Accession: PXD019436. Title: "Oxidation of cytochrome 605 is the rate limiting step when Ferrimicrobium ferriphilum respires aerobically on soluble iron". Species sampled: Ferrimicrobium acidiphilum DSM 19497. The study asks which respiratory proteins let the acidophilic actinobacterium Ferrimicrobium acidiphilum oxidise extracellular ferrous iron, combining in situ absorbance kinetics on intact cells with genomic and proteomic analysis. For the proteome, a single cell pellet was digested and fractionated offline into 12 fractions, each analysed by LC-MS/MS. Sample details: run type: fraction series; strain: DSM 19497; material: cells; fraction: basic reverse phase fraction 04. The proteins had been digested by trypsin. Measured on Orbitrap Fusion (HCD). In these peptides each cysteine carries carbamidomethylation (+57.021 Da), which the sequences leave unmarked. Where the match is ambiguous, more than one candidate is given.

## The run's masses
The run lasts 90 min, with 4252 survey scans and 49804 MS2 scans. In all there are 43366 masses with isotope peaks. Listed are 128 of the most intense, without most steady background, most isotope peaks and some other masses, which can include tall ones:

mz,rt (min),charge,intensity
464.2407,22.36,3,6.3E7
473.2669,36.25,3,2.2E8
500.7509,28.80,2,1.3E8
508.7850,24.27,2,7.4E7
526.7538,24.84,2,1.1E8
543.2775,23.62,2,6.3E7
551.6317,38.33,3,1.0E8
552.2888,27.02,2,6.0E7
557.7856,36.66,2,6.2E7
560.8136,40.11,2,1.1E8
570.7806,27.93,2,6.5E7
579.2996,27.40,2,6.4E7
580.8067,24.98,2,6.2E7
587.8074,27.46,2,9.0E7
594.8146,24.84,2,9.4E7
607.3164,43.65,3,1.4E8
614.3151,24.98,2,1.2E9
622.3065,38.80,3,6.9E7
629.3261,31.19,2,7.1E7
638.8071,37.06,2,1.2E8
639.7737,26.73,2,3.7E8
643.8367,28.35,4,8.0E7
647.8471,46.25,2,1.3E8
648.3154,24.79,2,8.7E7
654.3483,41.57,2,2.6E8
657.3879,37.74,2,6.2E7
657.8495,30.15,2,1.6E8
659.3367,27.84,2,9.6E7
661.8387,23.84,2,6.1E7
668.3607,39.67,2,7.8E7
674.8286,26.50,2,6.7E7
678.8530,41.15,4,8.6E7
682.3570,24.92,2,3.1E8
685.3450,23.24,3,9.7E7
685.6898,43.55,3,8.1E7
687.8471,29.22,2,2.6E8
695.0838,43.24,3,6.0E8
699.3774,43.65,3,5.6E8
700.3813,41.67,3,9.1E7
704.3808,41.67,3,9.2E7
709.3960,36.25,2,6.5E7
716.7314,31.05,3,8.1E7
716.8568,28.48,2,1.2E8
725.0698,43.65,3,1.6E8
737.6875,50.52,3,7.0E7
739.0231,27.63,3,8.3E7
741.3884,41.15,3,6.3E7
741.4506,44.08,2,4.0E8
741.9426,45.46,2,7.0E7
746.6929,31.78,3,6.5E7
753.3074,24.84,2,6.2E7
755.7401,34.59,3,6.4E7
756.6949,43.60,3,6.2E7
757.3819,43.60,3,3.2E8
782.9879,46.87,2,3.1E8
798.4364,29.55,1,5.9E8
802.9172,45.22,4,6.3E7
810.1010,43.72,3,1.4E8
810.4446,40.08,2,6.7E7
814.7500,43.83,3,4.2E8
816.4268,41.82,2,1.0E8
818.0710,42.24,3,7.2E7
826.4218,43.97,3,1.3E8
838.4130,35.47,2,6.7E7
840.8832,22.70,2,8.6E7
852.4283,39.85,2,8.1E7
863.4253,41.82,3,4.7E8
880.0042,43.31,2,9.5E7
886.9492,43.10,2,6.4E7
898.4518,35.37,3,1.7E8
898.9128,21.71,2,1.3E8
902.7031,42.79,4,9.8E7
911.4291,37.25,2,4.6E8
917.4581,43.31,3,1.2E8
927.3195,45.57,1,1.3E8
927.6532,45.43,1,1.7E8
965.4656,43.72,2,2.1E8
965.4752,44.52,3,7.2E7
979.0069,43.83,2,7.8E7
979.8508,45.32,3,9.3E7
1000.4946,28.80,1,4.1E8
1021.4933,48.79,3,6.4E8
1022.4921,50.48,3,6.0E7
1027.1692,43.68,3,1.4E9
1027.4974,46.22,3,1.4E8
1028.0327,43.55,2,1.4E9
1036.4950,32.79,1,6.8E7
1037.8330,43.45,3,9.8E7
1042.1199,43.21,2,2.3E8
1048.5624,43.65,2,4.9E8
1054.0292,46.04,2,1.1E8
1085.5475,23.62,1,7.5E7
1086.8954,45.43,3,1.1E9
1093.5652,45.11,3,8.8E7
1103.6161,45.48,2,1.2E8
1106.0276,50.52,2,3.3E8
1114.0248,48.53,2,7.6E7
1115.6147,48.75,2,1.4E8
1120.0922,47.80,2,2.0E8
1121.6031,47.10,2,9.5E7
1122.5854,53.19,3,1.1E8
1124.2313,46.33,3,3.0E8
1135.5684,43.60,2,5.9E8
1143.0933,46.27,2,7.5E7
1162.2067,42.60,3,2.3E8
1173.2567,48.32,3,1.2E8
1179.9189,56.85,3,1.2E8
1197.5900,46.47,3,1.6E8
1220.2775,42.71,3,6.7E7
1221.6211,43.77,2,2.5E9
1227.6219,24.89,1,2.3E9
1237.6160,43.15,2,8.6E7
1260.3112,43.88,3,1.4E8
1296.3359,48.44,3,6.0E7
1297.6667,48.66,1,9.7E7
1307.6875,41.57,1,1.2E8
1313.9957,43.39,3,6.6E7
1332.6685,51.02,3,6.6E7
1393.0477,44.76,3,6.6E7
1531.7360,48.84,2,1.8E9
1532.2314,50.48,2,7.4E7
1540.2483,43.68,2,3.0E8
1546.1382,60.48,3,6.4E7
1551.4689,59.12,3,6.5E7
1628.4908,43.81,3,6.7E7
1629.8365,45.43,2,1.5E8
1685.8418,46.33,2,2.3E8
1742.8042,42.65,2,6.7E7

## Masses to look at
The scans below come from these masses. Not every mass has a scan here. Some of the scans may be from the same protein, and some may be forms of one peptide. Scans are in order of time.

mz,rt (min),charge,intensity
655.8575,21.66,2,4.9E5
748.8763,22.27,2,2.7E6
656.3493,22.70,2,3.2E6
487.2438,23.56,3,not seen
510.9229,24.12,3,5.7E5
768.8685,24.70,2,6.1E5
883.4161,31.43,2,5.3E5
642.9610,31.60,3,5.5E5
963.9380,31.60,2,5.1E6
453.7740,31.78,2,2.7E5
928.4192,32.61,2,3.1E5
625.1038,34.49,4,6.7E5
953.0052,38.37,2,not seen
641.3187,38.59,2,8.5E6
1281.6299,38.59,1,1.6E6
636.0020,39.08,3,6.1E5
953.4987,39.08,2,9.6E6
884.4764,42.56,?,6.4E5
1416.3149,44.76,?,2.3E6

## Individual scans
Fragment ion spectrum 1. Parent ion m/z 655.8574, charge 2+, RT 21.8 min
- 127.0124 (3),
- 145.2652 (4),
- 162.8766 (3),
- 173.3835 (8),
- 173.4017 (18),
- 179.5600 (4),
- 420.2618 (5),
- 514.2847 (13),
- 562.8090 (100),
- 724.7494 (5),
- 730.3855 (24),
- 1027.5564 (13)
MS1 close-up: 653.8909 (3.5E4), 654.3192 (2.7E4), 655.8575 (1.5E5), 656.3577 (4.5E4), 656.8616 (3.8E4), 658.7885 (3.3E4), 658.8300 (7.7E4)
Peptide call: SVPPTVPASTQAR (prob. 90%)
Ion assignments:
m/z 514.2847: y10^2+
m/z 562.8090: y11^2+
m/z 730.3855: y7
m/z 1027.5564: y10

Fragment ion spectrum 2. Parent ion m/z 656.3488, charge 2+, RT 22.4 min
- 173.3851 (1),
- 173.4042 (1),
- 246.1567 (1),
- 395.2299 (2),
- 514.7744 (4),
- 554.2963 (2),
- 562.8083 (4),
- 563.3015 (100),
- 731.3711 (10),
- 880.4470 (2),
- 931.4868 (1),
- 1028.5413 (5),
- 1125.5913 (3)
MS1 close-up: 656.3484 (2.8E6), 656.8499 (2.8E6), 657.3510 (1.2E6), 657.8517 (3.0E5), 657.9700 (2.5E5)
Against scan 1, the neutral mass is about 0.98 Da heavier. Moved by the same mass, divided by the ion's charge: scan 1's y7 to 731.3711, y10 to 1028.5413, y10^2+ to 514.7744, y11^2+ to 563.3015.
Peptide call: SVPPTVPASTQ(+0.98)AR (prob. 85%)
Ion assignments:
m/z 246.1567: y2
m/z 395.2299: int. VPPT
m/z 514.7744: y10^2+
m/z 554.2963: y11-18^2+
m/z 563.3015: y11^2+
m/z 731.3711: y7
m/z 931.4868: y9
m/z 1028.5413: y10
m/z 1125.5913: y11

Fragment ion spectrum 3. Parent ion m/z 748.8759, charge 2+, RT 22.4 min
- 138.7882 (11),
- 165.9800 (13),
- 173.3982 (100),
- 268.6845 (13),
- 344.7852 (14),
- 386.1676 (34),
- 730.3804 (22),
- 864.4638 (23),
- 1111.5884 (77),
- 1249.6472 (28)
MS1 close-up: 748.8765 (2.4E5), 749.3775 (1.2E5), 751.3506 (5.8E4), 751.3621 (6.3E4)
Peptide call: VGNDPGARPQSGLSAA (prob. 60%)
Ion assignments:
m/z 386.1676: b4
m/z 730.3804: y8
m/z 1111.5884: y12
m/z 1249.6472: b13

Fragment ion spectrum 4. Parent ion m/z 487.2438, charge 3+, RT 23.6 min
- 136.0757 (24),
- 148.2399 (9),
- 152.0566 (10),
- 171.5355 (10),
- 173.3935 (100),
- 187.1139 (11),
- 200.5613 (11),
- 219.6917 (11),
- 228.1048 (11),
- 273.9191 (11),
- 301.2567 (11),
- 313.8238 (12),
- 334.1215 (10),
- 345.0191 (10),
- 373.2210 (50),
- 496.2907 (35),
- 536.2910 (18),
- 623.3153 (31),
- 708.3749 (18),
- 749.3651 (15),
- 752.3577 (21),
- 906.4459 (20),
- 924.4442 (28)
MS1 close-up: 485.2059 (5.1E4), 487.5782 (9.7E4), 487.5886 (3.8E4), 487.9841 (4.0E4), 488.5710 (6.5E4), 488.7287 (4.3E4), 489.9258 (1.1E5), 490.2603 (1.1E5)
Peptide call: RIPEPDESYPTR (prob. 90%)
Ion assignments:
m/z 136.0757: Y immonium
m/z 187.1139: y3^2+
m/z 373.2210: y3
m/z 496.2907: b4
m/z 536.2910: y4
m/z 623.3153: y5
m/z 708.3749: b6
m/z 752.3577: y6
m/z 906.4459: b8-18
m/z 924.4442: b8

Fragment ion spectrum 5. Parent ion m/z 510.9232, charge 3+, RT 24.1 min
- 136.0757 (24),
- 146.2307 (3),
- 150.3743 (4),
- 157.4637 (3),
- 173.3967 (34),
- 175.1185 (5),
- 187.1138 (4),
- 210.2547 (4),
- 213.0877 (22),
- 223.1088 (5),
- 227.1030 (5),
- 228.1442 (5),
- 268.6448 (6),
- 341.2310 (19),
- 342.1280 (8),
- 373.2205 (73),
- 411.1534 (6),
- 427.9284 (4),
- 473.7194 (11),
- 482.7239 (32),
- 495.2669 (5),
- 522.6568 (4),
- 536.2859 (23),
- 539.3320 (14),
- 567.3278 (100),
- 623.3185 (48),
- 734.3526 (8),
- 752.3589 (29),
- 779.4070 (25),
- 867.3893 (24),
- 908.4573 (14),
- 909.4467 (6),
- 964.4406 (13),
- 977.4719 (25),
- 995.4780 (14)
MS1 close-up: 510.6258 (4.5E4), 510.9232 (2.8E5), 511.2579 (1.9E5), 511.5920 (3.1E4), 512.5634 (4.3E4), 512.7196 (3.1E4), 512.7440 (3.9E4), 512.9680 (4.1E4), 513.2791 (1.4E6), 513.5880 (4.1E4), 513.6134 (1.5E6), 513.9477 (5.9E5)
Relative to scan 4, this peptide measures about 71.04 Da heavier. Shared peaks include that scan's y3, y3^2+, y4, y5 and y6. Shifted by that mass: that scan's b4 to 567.3278 (b5 here), b6 to 779.4070 (b7 here), b8 to 995.4780 (b9 here).
Peptide call: ARIPEPDESYPTR (prob. 99%)
Ion assignments:
m/z 136.0757: Y immonium
m/z 175.1185: y1
m/z 187.1138: y3^2+
m/z 213.0877: int. PD
m/z 227.1030: int. PE
m/z 228.1442: b2
m/z 268.6448: y4^2+
m/z 341.2310: b3
m/z 342.1280: int. EPD
m/z 373.2205: y3
m/z 473.7194: y8-18^2+
m/z 482.7239: y8^2+
m/z 536.2859: y4
m/z 539.3320: a5
m/z 567.3278: b5
m/z 623.3185: y5
m/z 734.3526: y6-18
m/z 752.3589: y6
m/z 779.4070: b7
m/z 867.3893: y7
m/z 908.4573: b8
m/z 964.4406: y8
m/z 977.4719: b9-18
m/z 995.4780: b9

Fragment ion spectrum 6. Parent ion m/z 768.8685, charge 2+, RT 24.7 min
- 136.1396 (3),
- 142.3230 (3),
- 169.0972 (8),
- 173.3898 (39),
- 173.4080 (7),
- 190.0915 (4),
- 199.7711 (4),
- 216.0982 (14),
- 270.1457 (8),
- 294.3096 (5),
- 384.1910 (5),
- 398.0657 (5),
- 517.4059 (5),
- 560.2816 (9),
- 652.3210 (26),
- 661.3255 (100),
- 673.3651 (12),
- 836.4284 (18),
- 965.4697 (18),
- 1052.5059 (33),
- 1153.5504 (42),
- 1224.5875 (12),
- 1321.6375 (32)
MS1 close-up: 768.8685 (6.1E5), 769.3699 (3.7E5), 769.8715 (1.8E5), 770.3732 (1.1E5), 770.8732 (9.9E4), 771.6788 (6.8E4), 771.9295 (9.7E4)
Peptide call: TNPATSEYLQQER (prob. 99%)
Ion assignments:
m/z 169.0972: int. PA
m/z 216.0982: b2
m/z 270.1457: int. PAT
m/z 384.1910: b4
m/z 560.2816: y4
m/z 652.3210: y11-18^2+
m/z 661.3255: y11^2+
m/z 673.3651: y5
m/z 836.4284: y6
m/z 965.4697: y7
m/z 1052.5059: y8
m/z 1153.5504: y9
m/z 1224.5875: y10
m/z 1321.6375: y11

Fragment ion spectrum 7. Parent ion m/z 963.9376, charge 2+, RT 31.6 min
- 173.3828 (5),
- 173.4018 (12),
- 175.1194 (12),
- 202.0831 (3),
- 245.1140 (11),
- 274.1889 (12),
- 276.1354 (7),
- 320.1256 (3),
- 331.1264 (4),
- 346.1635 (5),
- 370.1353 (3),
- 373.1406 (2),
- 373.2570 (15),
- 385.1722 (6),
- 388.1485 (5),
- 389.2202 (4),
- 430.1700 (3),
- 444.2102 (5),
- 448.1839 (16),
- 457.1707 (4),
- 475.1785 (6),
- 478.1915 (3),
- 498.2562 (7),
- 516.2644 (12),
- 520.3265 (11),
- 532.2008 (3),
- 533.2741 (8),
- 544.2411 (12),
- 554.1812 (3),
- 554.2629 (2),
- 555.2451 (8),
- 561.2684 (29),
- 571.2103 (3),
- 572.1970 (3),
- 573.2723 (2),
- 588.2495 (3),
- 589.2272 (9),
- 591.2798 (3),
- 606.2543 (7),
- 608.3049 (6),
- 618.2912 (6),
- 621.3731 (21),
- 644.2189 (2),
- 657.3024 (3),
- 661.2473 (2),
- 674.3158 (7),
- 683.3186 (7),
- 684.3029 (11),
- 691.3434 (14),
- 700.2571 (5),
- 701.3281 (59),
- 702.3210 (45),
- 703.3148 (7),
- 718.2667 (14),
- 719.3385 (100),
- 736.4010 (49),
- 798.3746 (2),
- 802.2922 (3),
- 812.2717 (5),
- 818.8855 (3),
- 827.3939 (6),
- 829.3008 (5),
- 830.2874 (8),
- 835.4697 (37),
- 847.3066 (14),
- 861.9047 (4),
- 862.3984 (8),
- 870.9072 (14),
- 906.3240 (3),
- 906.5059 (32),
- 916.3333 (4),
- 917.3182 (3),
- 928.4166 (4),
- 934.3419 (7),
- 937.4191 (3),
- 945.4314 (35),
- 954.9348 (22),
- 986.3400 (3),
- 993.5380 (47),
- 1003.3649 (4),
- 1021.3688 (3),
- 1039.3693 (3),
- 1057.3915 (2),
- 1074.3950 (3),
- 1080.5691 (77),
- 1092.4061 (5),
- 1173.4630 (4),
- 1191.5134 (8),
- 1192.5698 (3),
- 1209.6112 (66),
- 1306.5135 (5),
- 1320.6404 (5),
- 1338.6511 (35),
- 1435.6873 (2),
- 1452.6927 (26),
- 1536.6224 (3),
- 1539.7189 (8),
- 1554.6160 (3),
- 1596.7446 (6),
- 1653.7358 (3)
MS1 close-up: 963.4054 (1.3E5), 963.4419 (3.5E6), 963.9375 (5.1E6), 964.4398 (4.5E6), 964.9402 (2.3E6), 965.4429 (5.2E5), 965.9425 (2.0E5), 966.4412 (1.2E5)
Peptide call: ADSGGSNEESSAVDTFVVR (prob. 99%)
Ion assignments:
m/z 175.1194: y1
m/z 202.0831: int. SN
m/z 274.1889: y2
m/z 331.1264: b4
m/z 370.1353: b5-18
m/z 373.2570: y3
m/z 388.1485: b5
m/z 457.1707: b6-18
m/z 475.1785: b6
m/z 520.3265: y4
m/z 571.2103: b7-18
m/z 572.1970: b7-17
m/z 589.2272: b7
m/z 621.3731: y5
m/z 700.2571: b8-18
m/z 718.2667: b8
m/z 736.4010: y6
m/z 818.8855: y16-17^2+
m/z 827.3939: y16^2+
m/z 829.3008: b9-18
m/z 830.2874: b9-17
m/z 835.4697: y7
m/z 847.3066: b9
m/z 861.9047: y17-18^2+
m/z 862.3984: y17-17^2+
m/z 870.9072: y17^2+
m/z 906.5059: y8
m/z 916.3333: b10-18
m/z 917.3182: b10-17
m/z 928.4166: y18^2+
m/z 934.3419: b10
m/z 954.9348: parent-18^2+
m/z 993.5380: y9
m/z 1003.3649: b11-18
m/z 1021.3688: b11
m/z 1074.3950: b12-18
m/z 1080.5691: y10
m/z 1092.4061: b12
m/z 1173.4630: b13-18
m/z 1192.5698: y11-17
m/z 1209.6112: y11
m/z 1306.5135: b14
m/z 1320.6404: y12-18
m/z 1338.6511: y12
m/z 1435.6873: y13-17
m/z 1452.6927: y13
m/z 1536.6224: b16-18
m/z 1539.7189: y14
m/z 1554.6160: b16
m/z 1596.7446: y15

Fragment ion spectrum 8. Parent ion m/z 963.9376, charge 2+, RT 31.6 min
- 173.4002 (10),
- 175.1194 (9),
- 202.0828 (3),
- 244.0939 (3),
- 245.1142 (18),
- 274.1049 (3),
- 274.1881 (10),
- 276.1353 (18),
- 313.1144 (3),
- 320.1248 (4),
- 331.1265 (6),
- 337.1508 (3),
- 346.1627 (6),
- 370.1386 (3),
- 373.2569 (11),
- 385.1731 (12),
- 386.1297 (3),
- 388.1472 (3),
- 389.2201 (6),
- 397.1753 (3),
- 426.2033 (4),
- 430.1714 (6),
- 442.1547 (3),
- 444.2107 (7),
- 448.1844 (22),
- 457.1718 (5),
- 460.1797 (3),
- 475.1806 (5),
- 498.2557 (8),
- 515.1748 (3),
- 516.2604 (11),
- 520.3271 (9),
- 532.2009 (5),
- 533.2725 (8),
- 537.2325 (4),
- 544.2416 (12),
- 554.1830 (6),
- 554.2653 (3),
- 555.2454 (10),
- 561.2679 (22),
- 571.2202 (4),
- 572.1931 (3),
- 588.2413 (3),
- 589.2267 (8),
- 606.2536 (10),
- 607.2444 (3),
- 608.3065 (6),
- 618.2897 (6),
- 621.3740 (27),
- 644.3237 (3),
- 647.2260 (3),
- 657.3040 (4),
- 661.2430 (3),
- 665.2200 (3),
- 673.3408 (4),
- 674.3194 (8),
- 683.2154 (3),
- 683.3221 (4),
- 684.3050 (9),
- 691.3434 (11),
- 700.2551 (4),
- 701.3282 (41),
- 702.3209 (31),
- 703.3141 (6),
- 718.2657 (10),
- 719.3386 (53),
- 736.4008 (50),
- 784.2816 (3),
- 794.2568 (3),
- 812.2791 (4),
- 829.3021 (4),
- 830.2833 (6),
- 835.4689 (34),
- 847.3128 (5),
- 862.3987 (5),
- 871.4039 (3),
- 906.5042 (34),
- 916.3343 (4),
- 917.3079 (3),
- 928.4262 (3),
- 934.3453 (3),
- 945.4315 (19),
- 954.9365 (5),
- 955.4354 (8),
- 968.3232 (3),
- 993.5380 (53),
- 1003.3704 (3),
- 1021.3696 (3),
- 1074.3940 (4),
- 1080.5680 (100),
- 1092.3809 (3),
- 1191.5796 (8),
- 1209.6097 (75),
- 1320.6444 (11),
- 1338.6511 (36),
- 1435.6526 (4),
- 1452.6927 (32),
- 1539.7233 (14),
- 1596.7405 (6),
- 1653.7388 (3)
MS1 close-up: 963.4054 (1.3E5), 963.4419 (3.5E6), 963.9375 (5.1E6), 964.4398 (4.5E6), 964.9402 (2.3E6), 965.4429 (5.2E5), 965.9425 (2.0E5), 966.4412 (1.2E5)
The same precursor as scan 7 and at about the same time. Recurring here: scan 7's y9, y10, y11, y12, y13, y14, y15 and y18^2+.
Peptide call: ADSGGSNEESSAVDTFVVR (prob. 99%)
Ion assignments:
m/z 175.1194: y1
m/z 202.0828: int. SN
m/z 244.0939: int. NE
m/z 274.1049: b3
m/z 274.1881: y2
m/z 313.1144: b4-18
m/z 331.1265: b4
m/z 370.1386: b5-18
m/z 373.2569: y3
m/z 388.1472: b5
m/z 457.1718: b6-18
m/z 475.1806: b6
m/z 520.3271: y4
m/z 571.2202: b7-18
m/z 572.1931: b7-17
m/z 589.2267: b7
m/z 621.3740: y5
m/z 700.2551: b8-18
m/z 718.2657: b8
m/z 736.4008: y6
m/z 829.3021: b9-18
m/z 830.2833: b9-17
m/z 835.4689: y7
m/z 847.3128: b9
m/z 862.3987: y17-17^2+
m/z 906.5042: y8
m/z 916.3343: b10-18
m/z 917.3079: b10-17
m/z 928.4262: y18^2+
m/z 934.3453: b10
m/z 954.9365: parent-18^2+
m/z 955.4354: parent-17^2+
m/z 993.5380: y9
m/z 1003.3704: b11-18
m/z 1021.3696: b11
m/z 1074.3940: b12-18
m/z 1080.5680: y10
m/z 1209.6097: y11
m/z 1320.6444: y12-18
m/z 1338.6511: y12
m/z 1435.6526: y13-17
m/z 1452.6927: y13
m/z 1539.7233: y14
m/z 1596.7405: y15

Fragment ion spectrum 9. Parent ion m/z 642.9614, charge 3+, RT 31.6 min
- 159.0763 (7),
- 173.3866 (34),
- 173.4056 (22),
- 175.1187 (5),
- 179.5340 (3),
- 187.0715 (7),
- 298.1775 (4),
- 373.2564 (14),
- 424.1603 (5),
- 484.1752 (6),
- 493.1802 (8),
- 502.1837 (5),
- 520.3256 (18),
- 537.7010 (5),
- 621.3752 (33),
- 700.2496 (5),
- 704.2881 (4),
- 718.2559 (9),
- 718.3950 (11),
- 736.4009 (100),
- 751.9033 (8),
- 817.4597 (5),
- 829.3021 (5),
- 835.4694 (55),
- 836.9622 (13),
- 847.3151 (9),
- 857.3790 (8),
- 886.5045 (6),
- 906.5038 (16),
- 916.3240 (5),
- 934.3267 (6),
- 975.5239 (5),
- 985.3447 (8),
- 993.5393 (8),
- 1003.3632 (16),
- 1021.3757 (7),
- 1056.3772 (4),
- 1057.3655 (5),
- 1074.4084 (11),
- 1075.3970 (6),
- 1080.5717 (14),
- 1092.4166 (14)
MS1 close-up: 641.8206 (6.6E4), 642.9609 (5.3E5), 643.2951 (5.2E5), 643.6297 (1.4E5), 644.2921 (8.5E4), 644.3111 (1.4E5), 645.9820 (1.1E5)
The same neutral mass as scan 7, at another charge and at about the same time. Recurring here: scan 7's y3, y4, y5, y6, y7, y8, y9 and y10.
Peptide call: ADSGGSNEESSAVDTFVVR (prob. 99%)
Ion assignments:
m/z 159.0763: a2
m/z 175.1187: y1
m/z 187.0715: b2
m/z 373.2564: y3
m/z 520.3256: y4
m/z 621.3752: y5
m/z 700.2496: b8-18
m/z 718.2559: b8
m/z 718.3950: y6-18
m/z 736.4009: y6
m/z 817.4597: y7-18
m/z 829.3021: b9-18
m/z 835.4694: y7
m/z 847.3151: b9
m/z 906.5038: y8
m/z 916.3240: b10-18
m/z 934.3267: b10
m/z 975.5239: y9-18
m/z 993.5393: y9
m/z 1003.3632: b11-18
m/z 1021.3757: b11
m/z 1074.4084: b12-18
m/z 1075.3970: b12-17
m/z 1080.5717: y10
m/z 1092.4166: b12

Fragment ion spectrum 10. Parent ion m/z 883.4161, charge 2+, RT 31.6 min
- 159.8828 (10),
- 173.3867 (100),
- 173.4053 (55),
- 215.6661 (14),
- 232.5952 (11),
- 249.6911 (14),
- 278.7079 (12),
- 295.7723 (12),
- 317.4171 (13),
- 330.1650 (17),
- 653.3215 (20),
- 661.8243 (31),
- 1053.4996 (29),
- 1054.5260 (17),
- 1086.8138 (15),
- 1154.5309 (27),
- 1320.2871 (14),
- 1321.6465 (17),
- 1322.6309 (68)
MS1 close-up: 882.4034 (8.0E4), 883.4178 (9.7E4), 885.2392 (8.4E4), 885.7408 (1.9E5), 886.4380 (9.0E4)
Peptide call: DLTNPATSEYLQQ(+0.98)ER (prob. 45%); alternatively DLTNPATSEYLQ(+0.98)QER (prob. 40%)
Ion assignments under the best match:
m/z 330.1650: b3
m/z 661.8243: y11^2+
m/z 1053.4996: y8
m/z 1154.5309: y9
m/z 1322.6309: y11

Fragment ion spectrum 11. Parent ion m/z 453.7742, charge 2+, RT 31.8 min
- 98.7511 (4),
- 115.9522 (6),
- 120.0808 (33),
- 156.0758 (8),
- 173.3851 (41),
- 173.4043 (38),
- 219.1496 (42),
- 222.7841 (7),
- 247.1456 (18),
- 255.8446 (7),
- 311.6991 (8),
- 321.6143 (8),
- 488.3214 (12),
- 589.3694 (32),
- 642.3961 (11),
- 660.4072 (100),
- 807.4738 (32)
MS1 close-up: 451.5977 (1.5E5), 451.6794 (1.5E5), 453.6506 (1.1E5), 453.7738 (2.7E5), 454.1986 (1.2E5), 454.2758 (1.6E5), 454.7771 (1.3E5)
Peptide call: VFATLISR (prob. 99%)
Ion assignments:
m/z 120.0808: F immonium
m/z 219.1496: a2
m/z 247.1456: b2
m/z 488.3214: y4
m/z 589.3694: y5
m/z 642.3961: y6-18
m/z 660.4072: y6
m/z 807.4738: y7

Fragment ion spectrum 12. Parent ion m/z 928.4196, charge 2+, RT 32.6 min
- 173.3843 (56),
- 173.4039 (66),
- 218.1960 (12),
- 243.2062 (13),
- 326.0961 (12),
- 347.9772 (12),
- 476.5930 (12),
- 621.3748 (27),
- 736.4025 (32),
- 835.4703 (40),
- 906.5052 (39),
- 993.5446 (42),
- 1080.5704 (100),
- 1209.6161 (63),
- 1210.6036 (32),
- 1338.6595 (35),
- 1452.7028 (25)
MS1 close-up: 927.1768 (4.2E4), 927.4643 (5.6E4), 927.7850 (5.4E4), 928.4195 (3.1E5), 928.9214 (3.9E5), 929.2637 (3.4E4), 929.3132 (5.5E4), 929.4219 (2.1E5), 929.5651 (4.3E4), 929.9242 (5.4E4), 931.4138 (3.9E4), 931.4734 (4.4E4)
Against scan 7, this peptide measures about 71.04 Da lighter. Shared peaks include scan 7's y6, y7, y8, y9, y10, y11, y12 and y13.
Peptide call: DSGGSNEESSAVDTFVVR (prob. 99%)
Ion assignments:
m/z 621.3748: y5
m/z 736.4025: y6
m/z 835.4703: y7
m/z 906.5052: y8
m/z 993.5446: y9
m/z 1080.5704: y10
m/z 1209.6161: y11
m/z 1338.6595: y12
m/z 1452.7028: y13

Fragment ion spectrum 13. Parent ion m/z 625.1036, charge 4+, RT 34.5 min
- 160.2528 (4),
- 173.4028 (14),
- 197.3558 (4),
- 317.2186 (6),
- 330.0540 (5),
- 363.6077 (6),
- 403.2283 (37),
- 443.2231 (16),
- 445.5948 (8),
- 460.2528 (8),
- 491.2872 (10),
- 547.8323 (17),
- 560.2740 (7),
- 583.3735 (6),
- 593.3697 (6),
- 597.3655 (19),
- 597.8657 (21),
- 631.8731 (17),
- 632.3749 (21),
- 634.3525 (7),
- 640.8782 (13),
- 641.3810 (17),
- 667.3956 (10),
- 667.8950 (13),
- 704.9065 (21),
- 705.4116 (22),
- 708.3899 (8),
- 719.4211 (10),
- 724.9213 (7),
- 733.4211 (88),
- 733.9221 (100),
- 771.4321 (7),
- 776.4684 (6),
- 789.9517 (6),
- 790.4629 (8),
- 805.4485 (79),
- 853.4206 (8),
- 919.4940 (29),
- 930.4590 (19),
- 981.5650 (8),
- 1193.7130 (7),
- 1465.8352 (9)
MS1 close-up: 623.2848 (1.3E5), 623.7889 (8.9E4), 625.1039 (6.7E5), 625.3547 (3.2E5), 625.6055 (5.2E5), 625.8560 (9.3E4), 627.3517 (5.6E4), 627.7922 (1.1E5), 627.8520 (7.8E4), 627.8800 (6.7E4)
Peptide call: VVHQLGHPILVSAGGINPDIYAVK (prob. 99%)
Ion assignments:
m/z 317.2186: y3
m/z 403.2283: y7^2+
m/z 460.2528: y8^2+
m/z 491.2872: b9^2+
m/z 547.8323: b10^2+
m/z 560.2740: int. PDIYA
m/z 593.3697: y5
m/z 597.3655: b11^2+
m/z 597.8657: b11^2+ isotope
m/z 631.8731: b12-18^2+
m/z 632.3749: b12-17^2+
m/z 640.8782: b12^2+
m/z 641.3810: b12^2+ isotope
m/z 667.3956: b13-18^2+
m/z 667.8950: b13-17^2+
m/z 704.9065: b14^2+
m/z 705.4116: b14^2+ isotope
m/z 708.3899: y6
m/z 733.4211: b15^2+
m/z 733.9221: b15^2+ isotope
m/z 771.4321: b7
m/z 789.9517: b16^2+
m/z 805.4485: y7
m/z 919.4940: y8
m/z 981.5650: b9
m/z 1193.7130: b11
m/z 1465.8352: b15

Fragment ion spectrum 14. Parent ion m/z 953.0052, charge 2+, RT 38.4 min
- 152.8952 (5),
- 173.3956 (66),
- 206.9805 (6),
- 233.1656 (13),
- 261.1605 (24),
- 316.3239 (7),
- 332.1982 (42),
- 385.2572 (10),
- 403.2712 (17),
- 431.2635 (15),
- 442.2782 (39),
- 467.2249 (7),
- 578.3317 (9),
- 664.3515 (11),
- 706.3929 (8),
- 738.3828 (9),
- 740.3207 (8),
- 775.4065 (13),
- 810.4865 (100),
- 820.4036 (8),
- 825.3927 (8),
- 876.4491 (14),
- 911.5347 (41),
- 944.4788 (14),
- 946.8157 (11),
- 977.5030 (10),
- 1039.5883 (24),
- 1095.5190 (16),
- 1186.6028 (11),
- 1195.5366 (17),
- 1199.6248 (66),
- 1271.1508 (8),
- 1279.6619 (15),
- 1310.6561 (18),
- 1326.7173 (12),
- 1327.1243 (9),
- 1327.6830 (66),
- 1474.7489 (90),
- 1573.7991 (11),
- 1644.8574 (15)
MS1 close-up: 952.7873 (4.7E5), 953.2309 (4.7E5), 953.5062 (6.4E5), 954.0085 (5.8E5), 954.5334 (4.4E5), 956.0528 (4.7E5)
Peptide call: FIAVFQCQTPATVGPIR (prob. 99%)
Ion assignments:
m/z 233.1656: a2
m/z 261.1605: b2
m/z 332.1982: b3
m/z 385.2572: y3
m/z 403.2712: a4
m/z 431.2635: b4
m/z 442.2782: y4
m/z 578.3317: b5
m/z 664.3515: y12^2+
m/z 706.3929: b6
m/z 810.4865: y8
m/z 911.5347: y9
m/z 1039.5883: y10
m/z 1199.6248: y11
m/z 1310.6561: y12-17
m/z 1327.6830: y12
m/z 1474.7489: y13
m/z 1644.8574: y15

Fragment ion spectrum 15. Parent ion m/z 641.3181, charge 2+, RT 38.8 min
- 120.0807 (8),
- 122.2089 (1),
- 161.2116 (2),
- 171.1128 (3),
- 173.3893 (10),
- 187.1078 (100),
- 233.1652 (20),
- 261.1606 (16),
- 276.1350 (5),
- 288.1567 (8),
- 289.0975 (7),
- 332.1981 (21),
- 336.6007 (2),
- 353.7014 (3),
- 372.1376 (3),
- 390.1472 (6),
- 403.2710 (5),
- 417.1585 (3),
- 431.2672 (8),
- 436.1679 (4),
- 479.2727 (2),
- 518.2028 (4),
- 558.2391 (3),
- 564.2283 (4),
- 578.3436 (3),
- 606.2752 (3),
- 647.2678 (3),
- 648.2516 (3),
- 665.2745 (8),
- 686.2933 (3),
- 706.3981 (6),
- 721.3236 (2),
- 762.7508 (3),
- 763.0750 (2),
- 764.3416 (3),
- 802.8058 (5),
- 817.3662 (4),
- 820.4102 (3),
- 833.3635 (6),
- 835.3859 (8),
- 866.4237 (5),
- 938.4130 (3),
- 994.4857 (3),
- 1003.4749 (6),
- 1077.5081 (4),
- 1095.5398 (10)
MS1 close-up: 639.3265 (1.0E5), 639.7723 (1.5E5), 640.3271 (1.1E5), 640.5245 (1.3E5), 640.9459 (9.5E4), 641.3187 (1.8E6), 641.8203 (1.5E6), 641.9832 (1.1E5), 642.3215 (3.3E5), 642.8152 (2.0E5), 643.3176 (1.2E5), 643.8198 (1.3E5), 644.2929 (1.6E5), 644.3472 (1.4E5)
Compared with scan 14, the neutral mass is about 623.37 Da lighter. Recurring here: that scan's b2, b3, b4, b5 and b6. Moved by the same mass: scan 14's y8 to 187.1078 (y2 here), y9 to 288.1567 (y3 here).
Peptide call: FIAVFQCQTPA (prob. 99%)
Ion assignments:
m/z 120.0807: F immonium
m/z 171.1128: int. AV
m/z 187.1078: y2
m/z 233.1652: a2
m/z 261.1606: b2
m/z 276.1350: int. FQ
m/z 288.1567: y3
m/z 289.0975: int. QC
m/z 332.1981: b3
m/z 372.1376: int. CQT-18
m/z 390.1472: int. CQT
m/z 403.2710: a4
m/z 417.1585: int. QCQ
m/z 431.2672: b4
m/z 436.1679: int. FQC
m/z 518.2028: int. QCQT
m/z 558.2391: y5-18
m/z 564.2283: int. FQCQ
m/z 578.3436: b5
m/z 686.2933: y6-18
m/z 706.3981: b6
m/z 833.3635: y7-18
m/z 866.4237: b7
m/z 994.4857: b8
m/z 1003.4749: y9-18
m/z 1077.5081: b9-18
m/z 1095.5398: b9

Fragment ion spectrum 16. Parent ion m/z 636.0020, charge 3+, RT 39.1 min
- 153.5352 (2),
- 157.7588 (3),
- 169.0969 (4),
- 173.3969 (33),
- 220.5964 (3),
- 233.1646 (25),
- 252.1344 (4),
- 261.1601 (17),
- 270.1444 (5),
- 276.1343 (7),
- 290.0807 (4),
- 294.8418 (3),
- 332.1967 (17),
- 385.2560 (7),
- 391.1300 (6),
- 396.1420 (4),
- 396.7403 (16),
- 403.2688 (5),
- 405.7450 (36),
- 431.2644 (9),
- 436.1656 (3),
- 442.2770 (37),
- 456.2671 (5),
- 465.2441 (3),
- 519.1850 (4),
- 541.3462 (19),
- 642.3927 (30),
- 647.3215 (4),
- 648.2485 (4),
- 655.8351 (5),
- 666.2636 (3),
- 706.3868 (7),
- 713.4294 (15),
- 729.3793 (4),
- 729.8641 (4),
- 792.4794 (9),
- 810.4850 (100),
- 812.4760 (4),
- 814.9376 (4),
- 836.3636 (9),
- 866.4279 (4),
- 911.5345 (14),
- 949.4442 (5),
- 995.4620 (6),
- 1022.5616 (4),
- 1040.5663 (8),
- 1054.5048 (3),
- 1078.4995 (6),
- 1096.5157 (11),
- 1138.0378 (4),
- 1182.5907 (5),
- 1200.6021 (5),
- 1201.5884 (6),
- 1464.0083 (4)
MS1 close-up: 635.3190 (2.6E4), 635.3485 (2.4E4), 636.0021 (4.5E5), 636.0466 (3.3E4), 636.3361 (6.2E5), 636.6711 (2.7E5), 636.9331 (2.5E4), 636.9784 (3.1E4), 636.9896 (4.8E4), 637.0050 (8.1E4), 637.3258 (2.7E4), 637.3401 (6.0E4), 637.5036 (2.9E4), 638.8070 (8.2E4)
Relative to scan 14, this peptide measures about 0.99 Da heavier. Shared peaks include scan 14's b2, b3, b4, b6, y3, y4, y8 and y9. Moved by the same mass: scan 14's y10 to 1040.5663, y11 to 1200.6021.
Peptide call: FIAVFQCQ(+0.98)TPATVGPIR (prob. 99%)
Ion assignments:
m/z 169.0969: int. PA
m/z 233.1646: a2
m/z 252.1344: int. TPA-18
m/z 261.1601: b2
m/z 270.1444: int. TPA
m/z 276.1343: int. FQ
m/z 290.0807: int. CQ(+0.98)
m/z 332.1967: b3
m/z 385.2560: y3
m/z 391.1300: int. CQ(+0.98)T
m/z 396.7403: y8-18^2+
m/z 403.2688: a4
m/z 405.7450: y8^2+
m/z 431.2644: b4
m/z 436.1656: int. FQC
m/z 442.2770: y4
m/z 456.2671: y9^2+
m/z 519.1850: int. QCQ(+0.98)T
m/z 541.3462: y5
m/z 642.3927: y6
m/z 655.8351: y12-18^2+
m/z 706.3868: b6
m/z 713.4294: y7
m/z 729.8641: y13-17^2+
m/z 792.4794: y8-18
m/z 810.4850: y8
m/z 866.4279: b7
m/z 911.5345: y9
m/z 995.4620: b8
m/z 1022.5616: y10-18
m/z 1040.5663: y10
m/z 1078.4995: b9-18
m/z 1096.5157: b9
m/z 1182.5907: y11-18
m/z 1200.6021: y11

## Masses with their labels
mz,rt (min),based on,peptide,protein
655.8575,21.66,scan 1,SVPPTVPASTQAR,yerB
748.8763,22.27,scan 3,VGNDPGARPQSGLSAA (uncertain),"yerB, if the peptide is right"
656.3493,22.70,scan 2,SVPPTVPASTQ(+0.98)AR,yerB
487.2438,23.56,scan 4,RIPEPDESYPTR,ptrB
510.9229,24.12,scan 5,ARIPEPDESYPTR,ptrB
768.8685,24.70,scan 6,TNPATSEYLQQER,ptrB
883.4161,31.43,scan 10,DLTNPATSEYLQQ(+0.98)ER (site uncertain),ptrB
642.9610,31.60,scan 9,ADSGGSNEESSAVDTFVVR,PspA-associated domain-containing protein (A0A0D8FYD5)
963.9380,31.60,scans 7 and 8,ADSGGSNEESSAVDTFVVR,PspA-associated domain-containing protein (A0A0D8FYD5)
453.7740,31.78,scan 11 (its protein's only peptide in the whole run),VFATLISR,Undecaprenyl-phosphate mannosyltransferase (A0A0D8FXR4) (rests on one peptide)
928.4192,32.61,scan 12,DSGGSNEESSAVDTFVVR,PspA-associated domain-containing protein (A0A0D8FYD5)
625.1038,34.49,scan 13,VVHQLGHPILVSAGGINPDIYAVK,yerB
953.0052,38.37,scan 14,FIAVFQCQTPATVGPIR,yerB
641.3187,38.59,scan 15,FIAVFQCQTPA,yerB
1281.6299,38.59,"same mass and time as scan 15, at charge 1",FIAVFQCQTPA,yerB
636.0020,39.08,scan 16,FIAVFQCQ(+0.98)TPATVGPIR,yerB
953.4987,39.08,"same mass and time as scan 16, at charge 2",FIAVFQCQ(+0.98)TPATVGPIR,yerB
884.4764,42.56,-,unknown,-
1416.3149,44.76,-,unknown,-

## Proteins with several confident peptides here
- Scans 1, 2, 13, 14, 15 and 16: 4 peptides of Putative lipoprotein YerB (yerB, A0A0D8FX20). These scans cover residues 65-77, 130-146 and 155-178 of its 376 residues. Scan 3 may belong here too.
- Scans 4, 5, 6 and 10: 4 peptides of Protease 2 (ptrB, A0A0D8FYJ7). These scans cover residues 68-82 and 105-117 of its 718 residues.
- Scans 7, 8, 9 and 12: 2 peptides of PspA-associated domain-containing protein (FEAC_03820, A0A0D8FYD5). These scans cover residues 257-275 of its 377 residues.